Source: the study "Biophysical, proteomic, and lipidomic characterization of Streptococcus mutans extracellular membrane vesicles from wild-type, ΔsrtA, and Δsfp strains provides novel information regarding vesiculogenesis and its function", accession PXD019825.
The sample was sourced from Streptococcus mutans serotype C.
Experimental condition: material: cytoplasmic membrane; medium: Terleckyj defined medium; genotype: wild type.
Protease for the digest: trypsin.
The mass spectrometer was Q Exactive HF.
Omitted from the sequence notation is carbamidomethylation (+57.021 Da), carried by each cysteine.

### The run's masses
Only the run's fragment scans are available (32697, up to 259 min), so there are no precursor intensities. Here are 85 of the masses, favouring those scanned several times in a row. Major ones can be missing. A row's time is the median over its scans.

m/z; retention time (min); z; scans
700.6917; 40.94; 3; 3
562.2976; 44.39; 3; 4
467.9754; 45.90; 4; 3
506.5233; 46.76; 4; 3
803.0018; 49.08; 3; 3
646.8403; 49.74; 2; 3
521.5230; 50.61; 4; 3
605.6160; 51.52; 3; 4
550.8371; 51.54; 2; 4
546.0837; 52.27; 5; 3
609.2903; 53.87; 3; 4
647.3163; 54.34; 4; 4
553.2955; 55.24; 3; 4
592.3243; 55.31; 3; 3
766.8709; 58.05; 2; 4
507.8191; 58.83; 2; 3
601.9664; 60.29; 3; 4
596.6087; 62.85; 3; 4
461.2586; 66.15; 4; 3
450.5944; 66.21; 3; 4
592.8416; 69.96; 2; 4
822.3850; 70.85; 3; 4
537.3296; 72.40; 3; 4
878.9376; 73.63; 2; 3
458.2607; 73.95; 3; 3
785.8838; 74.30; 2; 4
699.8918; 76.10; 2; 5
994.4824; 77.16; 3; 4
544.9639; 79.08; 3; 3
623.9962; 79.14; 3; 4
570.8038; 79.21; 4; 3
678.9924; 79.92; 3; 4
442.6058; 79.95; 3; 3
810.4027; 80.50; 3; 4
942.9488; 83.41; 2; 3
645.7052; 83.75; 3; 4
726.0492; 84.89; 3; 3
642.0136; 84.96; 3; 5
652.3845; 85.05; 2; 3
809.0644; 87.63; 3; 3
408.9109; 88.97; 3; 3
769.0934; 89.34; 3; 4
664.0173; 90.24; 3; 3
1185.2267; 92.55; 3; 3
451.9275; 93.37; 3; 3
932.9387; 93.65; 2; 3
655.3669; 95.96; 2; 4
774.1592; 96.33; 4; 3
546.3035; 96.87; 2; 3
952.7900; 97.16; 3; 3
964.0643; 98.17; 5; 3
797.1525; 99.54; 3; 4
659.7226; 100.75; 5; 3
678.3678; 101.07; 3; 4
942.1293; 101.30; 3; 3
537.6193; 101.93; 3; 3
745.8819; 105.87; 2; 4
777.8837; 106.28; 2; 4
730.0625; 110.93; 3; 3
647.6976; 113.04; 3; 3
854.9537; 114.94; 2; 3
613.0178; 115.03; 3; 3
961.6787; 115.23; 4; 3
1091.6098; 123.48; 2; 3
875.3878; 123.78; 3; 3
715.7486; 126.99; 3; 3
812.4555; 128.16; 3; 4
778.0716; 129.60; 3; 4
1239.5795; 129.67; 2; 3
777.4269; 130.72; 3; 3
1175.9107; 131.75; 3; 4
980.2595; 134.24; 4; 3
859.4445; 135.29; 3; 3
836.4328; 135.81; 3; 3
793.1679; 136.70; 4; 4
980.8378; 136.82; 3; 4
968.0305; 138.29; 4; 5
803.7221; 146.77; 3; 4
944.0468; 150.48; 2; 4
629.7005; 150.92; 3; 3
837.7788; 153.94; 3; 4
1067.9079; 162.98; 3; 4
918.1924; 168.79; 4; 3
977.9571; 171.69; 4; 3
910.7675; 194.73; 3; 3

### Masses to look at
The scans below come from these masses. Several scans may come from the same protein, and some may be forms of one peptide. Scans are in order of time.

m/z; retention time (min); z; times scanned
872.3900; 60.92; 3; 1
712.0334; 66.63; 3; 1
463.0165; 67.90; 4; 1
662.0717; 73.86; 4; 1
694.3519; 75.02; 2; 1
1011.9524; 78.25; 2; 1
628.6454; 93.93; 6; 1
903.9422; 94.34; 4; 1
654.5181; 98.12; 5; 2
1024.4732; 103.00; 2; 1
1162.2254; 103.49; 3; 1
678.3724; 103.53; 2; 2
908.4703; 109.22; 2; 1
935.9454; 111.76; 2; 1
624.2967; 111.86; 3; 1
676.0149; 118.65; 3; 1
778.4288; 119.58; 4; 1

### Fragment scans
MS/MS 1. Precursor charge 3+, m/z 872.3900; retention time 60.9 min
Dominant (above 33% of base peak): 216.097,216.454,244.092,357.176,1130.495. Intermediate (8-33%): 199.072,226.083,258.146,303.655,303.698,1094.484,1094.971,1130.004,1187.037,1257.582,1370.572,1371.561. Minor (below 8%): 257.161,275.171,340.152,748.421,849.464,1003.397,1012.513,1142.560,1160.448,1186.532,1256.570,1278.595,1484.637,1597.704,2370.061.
ID: NEIASESYDEAKDEYTSTTALQK with a sodium ion in place of a proton (+21.982 Da); the site is not settled (prob. 40%); else other (prob. 60%)
Protein: Large ribosomal subunit protein bL17 (rplQ, Q8DS37), if the peptide is right
Annotation: 216.10 -> a2+, 226.08 -> b2-H2O+, 244.09 -> b2+, 257.16 -> y2-H2O+, 258.15 -> y2-NH3+, 275.17 -> y2+, 340.15 -> b3-NH3+, 357.18 -> b3+, 748.42 -> y7+, 849.46 -> y8+, 1012.51 -> y9+, 1094.48 -> y19++, 1130.00 -> y20++, 1186.53 -> y21++, 1278.60 -> y11+

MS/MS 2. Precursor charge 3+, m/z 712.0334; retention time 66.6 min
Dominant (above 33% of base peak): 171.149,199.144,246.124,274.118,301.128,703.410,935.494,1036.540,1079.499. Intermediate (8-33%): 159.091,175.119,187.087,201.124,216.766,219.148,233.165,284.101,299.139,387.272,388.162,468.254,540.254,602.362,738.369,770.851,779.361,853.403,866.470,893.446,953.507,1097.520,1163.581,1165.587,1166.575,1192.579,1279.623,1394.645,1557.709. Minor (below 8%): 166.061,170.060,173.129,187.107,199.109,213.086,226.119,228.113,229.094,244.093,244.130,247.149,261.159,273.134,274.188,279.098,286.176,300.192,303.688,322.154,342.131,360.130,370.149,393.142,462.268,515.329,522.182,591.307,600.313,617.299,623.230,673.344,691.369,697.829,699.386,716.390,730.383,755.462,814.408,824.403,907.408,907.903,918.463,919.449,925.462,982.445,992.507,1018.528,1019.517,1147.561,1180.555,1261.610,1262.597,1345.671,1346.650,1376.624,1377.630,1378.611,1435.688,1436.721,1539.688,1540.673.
ID: ERLQYQFHPFIWEVGGK (prob. 70%); else other (prob. 30%)
Protein: L-ascorbate 6-phosphate lactonase (ulaG, A0AAX1K0S2), if the peptide is right
Annotation: 159.09 -> imm W, 187.11 -> y2-NH3+, 244.13 -> y3-NH3+, 261.16 -> y3+, 468.25 -> y8++, 591.31 -> b9-H2O++, 600.31 -> b9++, 673.34 -> b5-NH3+, 730.38 -> b11++, 814.41 -> b12-H2O++, 918.46 -> y8-NH3+, 935.49 -> y8+, 1346.65 -> b10+

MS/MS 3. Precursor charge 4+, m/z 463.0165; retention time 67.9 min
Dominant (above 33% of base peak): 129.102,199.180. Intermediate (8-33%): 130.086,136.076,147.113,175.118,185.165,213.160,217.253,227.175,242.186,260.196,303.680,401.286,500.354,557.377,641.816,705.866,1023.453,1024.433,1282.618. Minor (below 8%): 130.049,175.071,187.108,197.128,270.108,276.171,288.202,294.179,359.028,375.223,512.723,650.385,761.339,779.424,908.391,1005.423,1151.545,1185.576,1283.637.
ID: IIVIKPGDSFEFKDIK (prob. 99%)
Protein: L-ascorbate 6-phosphate lactonase (ulaG, A0AAX1K0S2)
Annotation: 129.10 -> y1-H2O+, 130.09 -> y1-NH3+, 147.11 -> y1+, 199.18 -> a2+, 227.18 -> b2+, 242.19 -> y2-H2O+, 260.20 -> y2+, 270.11 -> internal-PGD, 375.22 -> y3+, 641.82 -> y11++, 650.39 -> y5+, 705.87 -> y12++, 779.42 -> y6+, 1185.58 -> y10+, 1282.62 -> y11+

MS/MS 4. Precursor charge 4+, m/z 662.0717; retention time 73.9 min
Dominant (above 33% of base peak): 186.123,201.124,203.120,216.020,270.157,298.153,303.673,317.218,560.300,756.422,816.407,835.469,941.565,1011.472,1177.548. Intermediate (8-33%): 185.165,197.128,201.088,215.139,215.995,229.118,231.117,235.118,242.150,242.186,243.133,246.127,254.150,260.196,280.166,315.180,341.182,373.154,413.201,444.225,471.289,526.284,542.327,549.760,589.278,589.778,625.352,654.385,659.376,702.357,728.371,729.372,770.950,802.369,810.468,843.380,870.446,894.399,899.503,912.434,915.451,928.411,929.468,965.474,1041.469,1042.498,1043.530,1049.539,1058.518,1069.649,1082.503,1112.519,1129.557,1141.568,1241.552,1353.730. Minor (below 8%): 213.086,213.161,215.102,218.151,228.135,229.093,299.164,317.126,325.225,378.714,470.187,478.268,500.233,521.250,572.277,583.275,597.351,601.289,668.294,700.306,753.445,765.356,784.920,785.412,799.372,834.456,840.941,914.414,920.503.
ID: HGKDFDIDVAINNYGDNPVGIQDK with an M+1 precursor (prob. 50%); else HGKDFDIDVAIN[Deamidated]NYGDNPVGIQDK (prob. 20%); else HGKDFDIDVAINN[Deamidated]YGDNPVGIQDK (prob. 15%); else other (prob. 15%)
The extra dalton could be deamidation or an isotope peak.
Protein: L-ascorbate 6-phosphate lactonase (ulaG, A0AAX1K0S2), if the peptide is right
Annotation for the first candidate: 243.13 -> y4-H2O++, 378.71 -> y7++, 549.76 -> b10++, 560.30 -> y5+, 659.38 -> y6+, 700.31 -> b6+, 756.42 -> y7+, 765.36 -> y14-NH3++, 928.41 -> b8+, 1042.50 -> y10+

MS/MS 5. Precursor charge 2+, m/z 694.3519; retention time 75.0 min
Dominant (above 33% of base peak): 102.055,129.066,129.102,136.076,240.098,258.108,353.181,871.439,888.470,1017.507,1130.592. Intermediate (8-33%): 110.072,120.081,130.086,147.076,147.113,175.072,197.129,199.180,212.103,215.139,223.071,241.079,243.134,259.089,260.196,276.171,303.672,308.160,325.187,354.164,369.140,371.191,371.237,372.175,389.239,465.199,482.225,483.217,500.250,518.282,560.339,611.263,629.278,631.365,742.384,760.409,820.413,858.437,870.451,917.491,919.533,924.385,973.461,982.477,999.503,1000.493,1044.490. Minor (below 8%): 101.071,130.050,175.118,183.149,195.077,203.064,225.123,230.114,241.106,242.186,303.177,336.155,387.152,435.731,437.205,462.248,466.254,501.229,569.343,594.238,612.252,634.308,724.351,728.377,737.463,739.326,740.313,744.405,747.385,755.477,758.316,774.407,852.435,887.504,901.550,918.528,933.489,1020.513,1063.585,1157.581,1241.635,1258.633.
ID: EQLEQELEELK (prob. 99%)
Protein: Transcription elongation factor GreA (greA, Q8DSP7)
Annotation: 101.07 -> imm Q, 102.06 -> a1+, 129.10 -> y1-H2O+, 130.09 -> y1-NH3+, 147.11 -> y1+, 215.14 -> internal-LE-CO, 225.12 -> internal-LE-H2O, 230.11 -> a2+, 240.10 -> b2-H2O+, 241.08 -> b2-NH3+, 242.19 -> y2-H2O+, 243.13 -> internal-LE, 258.11 -> b2+, 260.20 -> y2+, 353.18 -> b3-H2O+, 354.16 -> b3-NH3+, 369.14 -> internal-EQE-H2O, 371.19 -> b3+, 372.18 -> internal-ELE, 387.15 -> internal-EQE, 389.24 -> y3+, 435.73 -> y7-H2O++, 482.23 -> b4-H2O+, 500.25 -> y8-H2O++, 518.28 -> y4+, 611.26 -> b5-NH3+, 631.37 -> y5+, 739.33 -> b6-H2O+, 740.31 -> b6-NH3+, 760.41 -> y6+, 870.45 -> y7-H2O+, 871.44 -> y7-NH3+, 888.47 -> y7+, 999.50 -> y8-H2O+, 1017.51 -> y8+, 1130.59 -> y9+, 1241.64 -> y10-NH3+
Another precursor seems to contribute: DSTDVKDYIADSSDFKFK (3+), giving 203.06 -> b2+, 569.34 -> y4+, 858.44 -> y7+, 973.46 -> y8+, 1157.58 -> y10+

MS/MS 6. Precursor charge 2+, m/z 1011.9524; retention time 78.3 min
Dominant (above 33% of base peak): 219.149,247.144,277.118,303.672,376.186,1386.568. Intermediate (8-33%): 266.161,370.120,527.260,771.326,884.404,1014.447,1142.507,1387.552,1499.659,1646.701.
ID: VFEFLDEEEIEDENHK with an M+1 precursor (prob. 99%)
Protein: ABC transporter ATP-binding protein (IGS65_003580, A0AAX1K4F0)
Annotation: 219.15 -> a2+, 247.14 -> b2+, 266.16 -> y2-H2O+, 277.12 -> internal-FE, 376.19 -> b3+, 527.26 -> y4+, 771.33 -> y6+, 884.40 -> y7+, 1142.51 -> y9+, 1386.57 -> y11+, 1499.66 -> y12+, 1646.70 -> y13+

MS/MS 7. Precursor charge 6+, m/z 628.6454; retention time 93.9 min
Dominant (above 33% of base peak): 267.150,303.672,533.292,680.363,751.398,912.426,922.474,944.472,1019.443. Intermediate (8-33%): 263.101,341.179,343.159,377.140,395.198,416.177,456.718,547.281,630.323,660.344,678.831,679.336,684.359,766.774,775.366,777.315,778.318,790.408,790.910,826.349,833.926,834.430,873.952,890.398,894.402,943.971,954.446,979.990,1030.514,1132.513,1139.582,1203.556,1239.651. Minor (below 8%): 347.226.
ID: QLEKVEGNVNFDNVFFGYSPDKTIIHDFSAHAK (prob. 60%); else other (prob. 40%)
Protein: ABC transporter ATP-binding protein (IGS65_003580, A0AAX1K4F0), if the peptide is right
Annotation: 456.72 -> y8++, 547.28 -> b10-H2O++, 660.34 -> y6+, 678.83 -> b12-NH3++, 679.34 -> b12-NH3++ isotope, 775.37 -> y7+, 790.41 -> y14++, 790.91 -> y14++ isotope, 833.93 -> y15++, 912.43 -> y8+, 943.97 -> y17++, 1239.65 -> y11+

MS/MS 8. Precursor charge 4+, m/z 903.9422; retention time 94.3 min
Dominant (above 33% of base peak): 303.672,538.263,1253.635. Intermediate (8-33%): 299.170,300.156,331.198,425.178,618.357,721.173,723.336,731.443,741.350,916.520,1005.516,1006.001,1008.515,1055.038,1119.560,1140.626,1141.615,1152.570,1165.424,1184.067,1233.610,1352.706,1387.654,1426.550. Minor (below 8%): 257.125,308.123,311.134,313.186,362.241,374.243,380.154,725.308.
ID: QQANLADVSGYVEEVYSGHNVVSSYNAIQQSKK (prob. 90%)
Protein: ABC transporter ATP-binding protein (IGS65_003580, A0AAX1K4F0)
Annotation: 257.13 -> b2+, 299.17 -> internal-ANL, 300.16 -> internal-LAD, 308.12 -> internal-SGY, 311.13 -> b3-NH3+, 313.19 -> internal-NVV, 362.24 -> y3+, 425.18 -> b4-NH3+, 538.26 -> b5-NH3+, 618.36 -> y5+, 723.34 -> b7-H2O+, 731.44 -> y6+, 741.35 -> b7+, 916.52 -> y8+, 1005.52 -> y18++, 1055.04 -> y19++, 1119.56 -> y20++, 1184.07 -> y21++, 1233.61 -> y22++, 1253.64 -> y11+, 1352.71 -> y12+

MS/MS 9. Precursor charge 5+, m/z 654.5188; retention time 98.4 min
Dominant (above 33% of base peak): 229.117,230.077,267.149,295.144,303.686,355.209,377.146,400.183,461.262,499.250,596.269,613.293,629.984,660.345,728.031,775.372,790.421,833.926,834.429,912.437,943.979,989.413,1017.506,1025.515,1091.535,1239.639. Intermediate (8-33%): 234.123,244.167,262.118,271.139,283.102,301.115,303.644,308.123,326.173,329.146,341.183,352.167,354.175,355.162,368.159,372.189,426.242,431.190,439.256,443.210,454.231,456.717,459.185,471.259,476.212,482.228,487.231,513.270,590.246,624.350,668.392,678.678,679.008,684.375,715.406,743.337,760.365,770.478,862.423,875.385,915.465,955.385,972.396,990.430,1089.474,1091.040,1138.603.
ID: VEGNVNFDNVFFGYSPDKTIIHDFSAHAK (prob. 99%)
Protein: ABC transporter ATP-binding protein (IGS65_003580, A0AAX1K4F0)
Annotation: 229.12 -> b2+, 230.08 -> internal-DN, 234.12 -> internal-NF-CO, 262.12 -> internal-NF, 267.15 -> internal-FF-CO, 271.14 -> internal-GNV, 283.10 -> internal-EGN-H2O, 295.14 -> internal-FF, 301.12 -> internal-EGN, 308.12 -> internal-GYS, 329.15 -> internal-DNV, 341.18 -> internal-PDK, 352.17 -> internal-FFG, 355.21 -> y3+, 368.16 -> internal-FGY, 372.19 -> a4+, 377.15 -> internal-NFD, 400.18 -> b4+, 426.24 -> y4+, 456.72 -> y8++, 476.21 -> internal-VNFD, 482.23 -> b5-NH3+, 499.25 -> b5+, 513.27 -> y5+, 596.27 -> b6-NH3+, 613.29 -> b6+, 660.35 -> y6+, 668.39 -> internal-PDKTII, 678.68 -> y18+++, 679.01 -> y18+++ isotope, 684.38 -> y12++, 743.34 -> b7-NH3+, 760.37 -> b7+, 775.37 -> y7+, 790.42 -> y14++, 833.93 -> y15++, 834.43 -> y15++ isotope, 875.39 -> b8+, 912.44 -> y8+, 915.47 -> y16++, 943.98 -> y17++, 972.40 -> b9-NH3+, 989.41 -> b9+, 1017.51 -> y18++, 1025.52 -> y9+, 1091.04 -> y19++, 1138.60 -> y10+, 1239.64 -> y11+

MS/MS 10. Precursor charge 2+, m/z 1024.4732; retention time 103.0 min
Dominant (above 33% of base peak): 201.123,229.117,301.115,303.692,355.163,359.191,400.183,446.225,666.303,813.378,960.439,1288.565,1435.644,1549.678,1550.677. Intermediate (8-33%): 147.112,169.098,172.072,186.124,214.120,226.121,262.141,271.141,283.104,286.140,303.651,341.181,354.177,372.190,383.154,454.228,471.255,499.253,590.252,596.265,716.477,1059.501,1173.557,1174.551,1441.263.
Compared with scan 9, this peptide measures about 1220.63 Da lighter. Recurring here: scan 9's b2+, b4+ and b5+.
ID: VEGNVNFDNVFFGYSPDK (prob. 99%)
Protein: ABC transporter ATP-binding protein (IGS65_003580, A0AAX1K4F0)
Annotation: 147.11 -> y1+, 172.07 -> internal-GN, 186.12 -> internal-NV-CO, 201.12 -> a2+, 214.12 -> internal-NV, 229.12 -> b2+, 262.14 -> y2+, 271.14 -> internal-GNV, 283.10 -> internal-EGN-H2O, 286.14 -> b3+, 301.12 -> internal-EGN, 341.18 -> y3-H2O+, 359.19 -> y3+, 383.15 -> b4-NH3+, 400.18 -> b4+, 446.23 -> y4+, 471.26 -> a5+, 499.25 -> b5+, 596.27 -> b6-NH3+, 666.30 -> y6+, 813.38 -> y7+, 960.44 -> y8+, 1059.50 -> y9+, 1173.56 -> y10+, 1288.57 -> y11+, 1435.64 -> y12+, 1549.68 -> y13+, 1550.68 -> y13+ isotope

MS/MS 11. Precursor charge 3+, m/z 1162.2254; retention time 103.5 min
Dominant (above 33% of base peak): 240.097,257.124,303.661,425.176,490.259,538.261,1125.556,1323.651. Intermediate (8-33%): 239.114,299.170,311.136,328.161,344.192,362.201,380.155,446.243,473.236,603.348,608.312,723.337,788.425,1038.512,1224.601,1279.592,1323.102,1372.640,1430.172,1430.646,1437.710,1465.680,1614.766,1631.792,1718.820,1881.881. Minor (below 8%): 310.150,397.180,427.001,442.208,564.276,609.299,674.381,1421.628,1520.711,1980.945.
Compared with scan 8, the neutral mass is about 128.09 Da lighter. Shared peaks include that scan's b2+. Shifted by that mass: scan 8's y5+ to 490.26 (y4+ here), y6+ to 603.35 (y5+ here), y8+ to 788.43 (y7+ here), y11+ to 1125.56 (y10+ here), y12+ to 1224.60 (y11+ here).
ID: QQANLADVSGYVEEVYSGHNVVSSYNAIQQSK (prob. 99%)
Protein: ABC transporter ATP-binding protein (IGS65_003580, A0AAX1K4F0)
Annotation: 239.11 -> b2-H2O+, 240.10 -> b2-NH3+, 257.12 -> b2+, 299.17 -> internal-ANL, 310.15 -> b3-H2O+, 311.14 -> b3-NH3+, 328.16 -> b3+, 344.19 -> y3-H2O+, 362.20 -> y3+, 425.18 -> b4-NH3+, 442.21 -> b4+, 473.24 -> y4-NH3+, 490.26 -> y4+, 538.26 -> b5-NH3+, 603.35 -> y5+, 608.31 -> b6-H2O+, 609.30 -> b6-NH3+, 674.38 -> y6+, 723.34 -> b7-H2O+, 788.43 -> y7+, 1038.51 -> y9+, 1125.56 -> y10+, 1224.60 -> y11+, 1279.59 -> y23++, 1323.10 -> y24++, 1372.64 -> y25++, 1421.63 -> y26-NH3++, 1430.17 -> y26++, 1437.71 -> y13+, 1465.68 -> y27++, 1614.77 -> y30++, 1631.79 -> y15+, 1718.82 -> y16+, 1881.88 -> y17+, 1980.95 -> y18+

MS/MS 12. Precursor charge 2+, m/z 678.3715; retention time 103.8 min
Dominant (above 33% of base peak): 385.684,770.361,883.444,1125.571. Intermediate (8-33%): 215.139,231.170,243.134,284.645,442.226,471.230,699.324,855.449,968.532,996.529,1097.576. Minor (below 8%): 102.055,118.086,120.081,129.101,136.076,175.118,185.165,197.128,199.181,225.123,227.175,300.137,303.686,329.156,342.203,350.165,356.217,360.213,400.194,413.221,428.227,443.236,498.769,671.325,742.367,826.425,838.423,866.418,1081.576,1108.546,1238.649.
ID: RGDAAPMAIIELV (prob. 99%)
Protein: Large ribosomal subunit protein bL17 (rplQ, Q8DS37)
Annotation: 102.06 -> imm E, 118.09 -> y1+, 199.18 -> internal-II-CO, 215.14 -> internal-IE-CO, 225.12 -> internal-IE-H2O, 227.18 -> internal-II, 231.17 -> y2+, 243.13 -> internal-IE, 284.65 -> b6++, 300.14 -> internal-APM, 329.16 -> b3+, 342.20 -> y3-H2O+, 350.17 -> b7++, 356.22 -> internal-IIE, 360.21 -> y3+, 385.68 -> b8++, 400.19 -> b4+, 413.22 -> internal-PMAI, 442.23 -> b9++, 443.24 -> a5+, 471.23 -> b5+, 498.77 -> b10++, 671.33 -> a7+, 699.32 -> b7+, 742.37 -> a8+, 770.36 -> b8+, 855.45 -> a9+, 866.42 -> b9-NH3+, 883.44 -> b9+, 968.53 -> a10+, 996.53 -> b10+, 1097.58 -> a11+, 1108.55 -> b11-NH3+, 1125.57 -> b11+, 1238.65 -> b12+

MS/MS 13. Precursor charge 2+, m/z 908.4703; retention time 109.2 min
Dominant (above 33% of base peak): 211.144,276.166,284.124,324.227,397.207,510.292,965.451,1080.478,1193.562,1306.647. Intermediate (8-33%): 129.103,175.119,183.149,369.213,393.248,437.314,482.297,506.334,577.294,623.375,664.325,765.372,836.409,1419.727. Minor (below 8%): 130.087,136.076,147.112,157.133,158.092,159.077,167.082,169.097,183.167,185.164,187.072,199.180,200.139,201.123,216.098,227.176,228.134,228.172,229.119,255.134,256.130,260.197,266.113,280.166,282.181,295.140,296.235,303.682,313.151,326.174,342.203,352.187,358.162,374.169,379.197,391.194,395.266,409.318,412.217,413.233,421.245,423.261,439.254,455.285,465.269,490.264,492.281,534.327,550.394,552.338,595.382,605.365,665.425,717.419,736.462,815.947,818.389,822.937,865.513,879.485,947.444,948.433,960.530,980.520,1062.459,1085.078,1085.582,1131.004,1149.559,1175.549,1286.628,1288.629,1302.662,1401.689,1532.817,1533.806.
ID: DAPLLILDEATSSVDTR (prob. 99%)
Protein: ABC transporter ATP-binding protein (IGS65_003580, A0AAX1K4F0)
Annotation: 158.09 -> y1-NH3+, 159.08 -> a2+, 169.10 -> internal-AP, 175.12 -> y1+, 183.15 -> internal-PL-CO, 187.07 -> b2+, 199.18 -> internal-LL-CO, 201.12 -> internal-LD-CO, 211.14 -> internal-PL, 227.18 -> internal-LL, 229.12 -> internal-LD, 256.13 -> a3+, 266.11 -> b3-H2O+, 276.17 -> y2+, 282.18 -> internal-APL, 284.12 -> b3+, 324.23 -> internal-PLL, 342.20 -> internal-ILD, 358.16 -> internal-LDE, 369.21 -> a4+, 374.17 -> y3-NH3+, 379.20 -> b4-H2O+, 391.19 -> y3+, 395.27 -> internal-APLL, 397.21 -> b4+, 437.31 -> internal-PLLI, 455.29 -> internal-LILD, 482.30 -> a5+, 490.26 -> y4+, 492.28 -> b5-H2O+, 510.29 -> b5+, 550.39 -> internal-PLLIL, 577.29 -> y5+, 595.38 -> a6+, 605.37 -> b6-H2O+, 623.38 -> b6+, 664.33 -> y6+, 665.43 -> internal-PLLILD, 736.46 -> b7+, 765.37 -> y7+, 836.41 -> y8+, 947.44 -> y9-H2O+, 948.43 -> y9-NH3+, 965.45 -> y9+, 980.52 -> b9+, 1062.46 -> y10-H2O+, 1080.48 -> y10+, 1175.55 -> y11-H2O+, 1193.56 -> y11+, 1288.63 -> y12-H2O+, 1306.65 -> y12+, 1419.73 -> y13+, 1532.82 -> y14+

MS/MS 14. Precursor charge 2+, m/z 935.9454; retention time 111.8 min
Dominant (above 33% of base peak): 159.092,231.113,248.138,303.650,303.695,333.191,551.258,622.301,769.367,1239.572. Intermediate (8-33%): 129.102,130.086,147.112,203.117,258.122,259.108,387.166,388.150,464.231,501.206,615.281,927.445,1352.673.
ID: QFENLNDQLFASMWK (prob. 99%)
Protein: ABC transporter ATP-binding protein (IGS65_003580, A0AAX1K4F0)
Annotation: 129.10 -> y1-H2O+, 130.09 -> y1-NH3+, 147.11 -> y1+, 159.09 -> imm W, 248.14 -> a2+, 258.12 -> b2-H2O+, 259.11 -> b2-NH3+, 333.19 -> y2+, 387.17 -> b3-H2O+, 388.15 -> b3-NH3+, 464.23 -> y3+, 501.21 -> b4-H2O+, 551.26 -> y4+, 615.28 -> b5-NH3+, 622.30 -> y5+, 769.37 -> y6+, 1239.57 -> y10+, 1352.67 -> y11+

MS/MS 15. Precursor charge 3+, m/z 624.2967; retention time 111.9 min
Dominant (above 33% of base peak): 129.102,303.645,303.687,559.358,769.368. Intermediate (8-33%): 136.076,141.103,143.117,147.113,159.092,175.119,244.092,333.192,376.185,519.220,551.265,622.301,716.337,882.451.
Same neutral mass as scan 14, at another charge and at about the same time. Shared peaks include that scan's y1+, y2+, y4+, y5+ and y6+.
ID: QFENLNDQLFASMWK (prob. 99%)
Protein: ABC transporter ATP-binding protein (IGS65_003580, A0AAX1K4F0)
Annotation: 129.10 -> y1-H2O+, 147.11 -> y1+, 159.09 -> imm W, 333.19 -> y2+, 376.19 -> y6-H2O++, 519.22 -> b4+, 551.27 -> y4+, 622.30 -> y5+, 769.37 -> y6+, 882.45 -> y7+

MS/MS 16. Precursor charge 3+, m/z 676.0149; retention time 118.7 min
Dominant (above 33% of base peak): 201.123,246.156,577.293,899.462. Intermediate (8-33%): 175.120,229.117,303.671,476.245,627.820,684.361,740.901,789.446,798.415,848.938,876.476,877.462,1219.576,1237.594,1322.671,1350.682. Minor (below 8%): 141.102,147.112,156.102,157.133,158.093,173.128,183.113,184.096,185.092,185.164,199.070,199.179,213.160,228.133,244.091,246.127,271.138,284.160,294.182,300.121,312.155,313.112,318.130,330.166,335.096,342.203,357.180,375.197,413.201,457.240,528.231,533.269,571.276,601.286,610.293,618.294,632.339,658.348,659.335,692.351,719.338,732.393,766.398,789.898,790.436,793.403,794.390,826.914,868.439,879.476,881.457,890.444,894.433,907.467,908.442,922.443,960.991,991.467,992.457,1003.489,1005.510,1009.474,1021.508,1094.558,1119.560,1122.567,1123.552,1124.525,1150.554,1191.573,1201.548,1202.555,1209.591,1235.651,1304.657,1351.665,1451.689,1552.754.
ID: unassigned

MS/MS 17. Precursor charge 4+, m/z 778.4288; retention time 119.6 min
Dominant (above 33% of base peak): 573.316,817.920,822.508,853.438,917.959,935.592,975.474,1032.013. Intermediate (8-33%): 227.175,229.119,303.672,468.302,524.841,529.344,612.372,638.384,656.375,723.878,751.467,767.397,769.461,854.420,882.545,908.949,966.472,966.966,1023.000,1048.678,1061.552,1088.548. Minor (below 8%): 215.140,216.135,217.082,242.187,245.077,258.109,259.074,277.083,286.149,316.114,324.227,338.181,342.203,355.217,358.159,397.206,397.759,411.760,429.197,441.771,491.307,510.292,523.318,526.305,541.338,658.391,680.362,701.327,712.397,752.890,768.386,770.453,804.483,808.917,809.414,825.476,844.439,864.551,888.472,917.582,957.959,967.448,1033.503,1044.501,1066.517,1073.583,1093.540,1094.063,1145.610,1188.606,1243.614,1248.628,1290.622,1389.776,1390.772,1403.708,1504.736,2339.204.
ID: ALLKDAPLLILDEATSSVDTRTEELIQR (prob. 99%)
Protein: ABC transporter ATP-binding protein (IGS65_003580, A0AAX1K4F0)
Annotation: 217.08 -> internal-DT, 227.18 -> internal-LL, 229.12 -> internal-LD, 242.19 -> internal-LK, 245.08 -> internal-DE, 286.15 -> y2-NH3+, 316.11 -> internal-DEA, 324.23 -> internal-PLL, 342.20 -> internal-ILD, 355.22 -> b7++, 358.16 -> internal-LDE, 397.21 -> internal-DAPL, 411.76 -> b8++, 429.20 -> internal-LDEA, 468.30 -> b9++, 523.32 -> b5-H2O+, 524.84 -> b10++, 529.34 -> y4+, 541.34 -> b5+, 573.32 -> y9++, 612.37 -> b6+, 658.39 -> y5+, 680.36 -> y11++, 723.88 -> y12++, 767.40 -> y13++, 804.48 -> b8-H2O+, 808.92 -> y14-H2O++, 809.41 -> y14-NH3++, 817.92 -> y14++, 822.51 -> b8+, 844.44 -> y15-H2O++, 853.44 -> y15++, 888.47 -> y7+, 908.95 -> y16-H2O++, 917.58 -> b9-H2O+, 917.96 -> y16++, 935.59 -> b9+, 966.47 -> y17-H2O++, 966.97 -> y17-NH3++, 975.47 -> y17++, 1023.00 -> y18-H2O++, 1032.01 -> y18++, 1048.68 -> b10+, 1088.55 -> y19++, 1145.61 -> y9+, 1243.61 -> y10-NH3+
Another precursor seems to contribute: RLGLSEIIVAEAENLTNTDSDVNKIIER (4+), giving 656.38 -> b6+, 769.46 -> b7+, 882.55 -> b8+, 1403.71 -> y12+

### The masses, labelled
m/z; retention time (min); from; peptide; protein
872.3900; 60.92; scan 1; NEIASESYDEAKDEYTSTTALQK + a sodium ion in place of a proton (+21.982 Da) (site open) (only a guess); rplQ, if the peptide is right
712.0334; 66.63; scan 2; ERLQYQFHPFIWEVGGK (uncertain); ulaG, if the peptide is right
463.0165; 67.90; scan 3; IIVIKPGDSFEFKDIK; ulaG
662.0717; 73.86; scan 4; HGKDFDIDVAINNYGDNPVGIQDK with an M+1 precursor (only a guess); ulaG, if the peptide is right
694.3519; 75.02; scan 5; EQLEQELEELK; greA
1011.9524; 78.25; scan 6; VFEFLDEEEIEDENHK with an M+1 precursor; ABC transporter ATP-binding protein (A0AAX1K4F0)
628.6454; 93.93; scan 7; QLEKVEGNVNFDNVFFGYSPDKTIIHDFSAHAK (uncertain); ABC transporter ATP-binding protein (A0AAX1K4F0), if the peptide is right
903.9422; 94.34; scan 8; QQANLADVSGYVEEVYSGHNVVSSYNAIQQSKK; ABC transporter ATP-binding protein (A0AAX1K4F0)
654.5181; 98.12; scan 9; VEGNVNFDNVFFGYSPDKTIIHDFSAHAK; ABC transporter ATP-binding protein (A0AAX1K4F0)
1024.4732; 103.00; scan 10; VEGNVNFDNVFFGYSPDK; ABC transporter ATP-binding protein (A0AAX1K4F0)
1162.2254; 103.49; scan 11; QQANLADVSGYVEEVYSGHNVVSSYNAIQQSK; ABC transporter ATP-binding protein (A0AAX1K4F0)
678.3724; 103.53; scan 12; RGDAAPMAIIELV; rplQ
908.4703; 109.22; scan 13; DAPLLILDEATSSVDTR; ABC transporter ATP-binding protein (A0AAX1K4F0)
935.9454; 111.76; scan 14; QFENLNDQLFASMWK; ABC transporter ATP-binding protein (A0AAX1K4F0)
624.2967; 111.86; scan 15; QFENLNDQLFASMWK; ABC transporter ATP-binding protein (A0AAX1K4F0)
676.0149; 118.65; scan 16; unassigned; -
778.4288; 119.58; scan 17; ALLKDAPLLILDEATSSVDTRTEELIQR; ABC transporter ATP-binding protein (A0AAX1K4F0)

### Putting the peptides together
- Scans 6, 8, 9, 10, 11, 13, 14, 15 and 17: 8 peptides of ABC transporter ATP-binding protein (IGS65_003580, A0AAX1K4F0). These scans cover residues 196-243, 318-333, 340-368 and 493-520 of its 584 residues. Scan 7 may belong here too.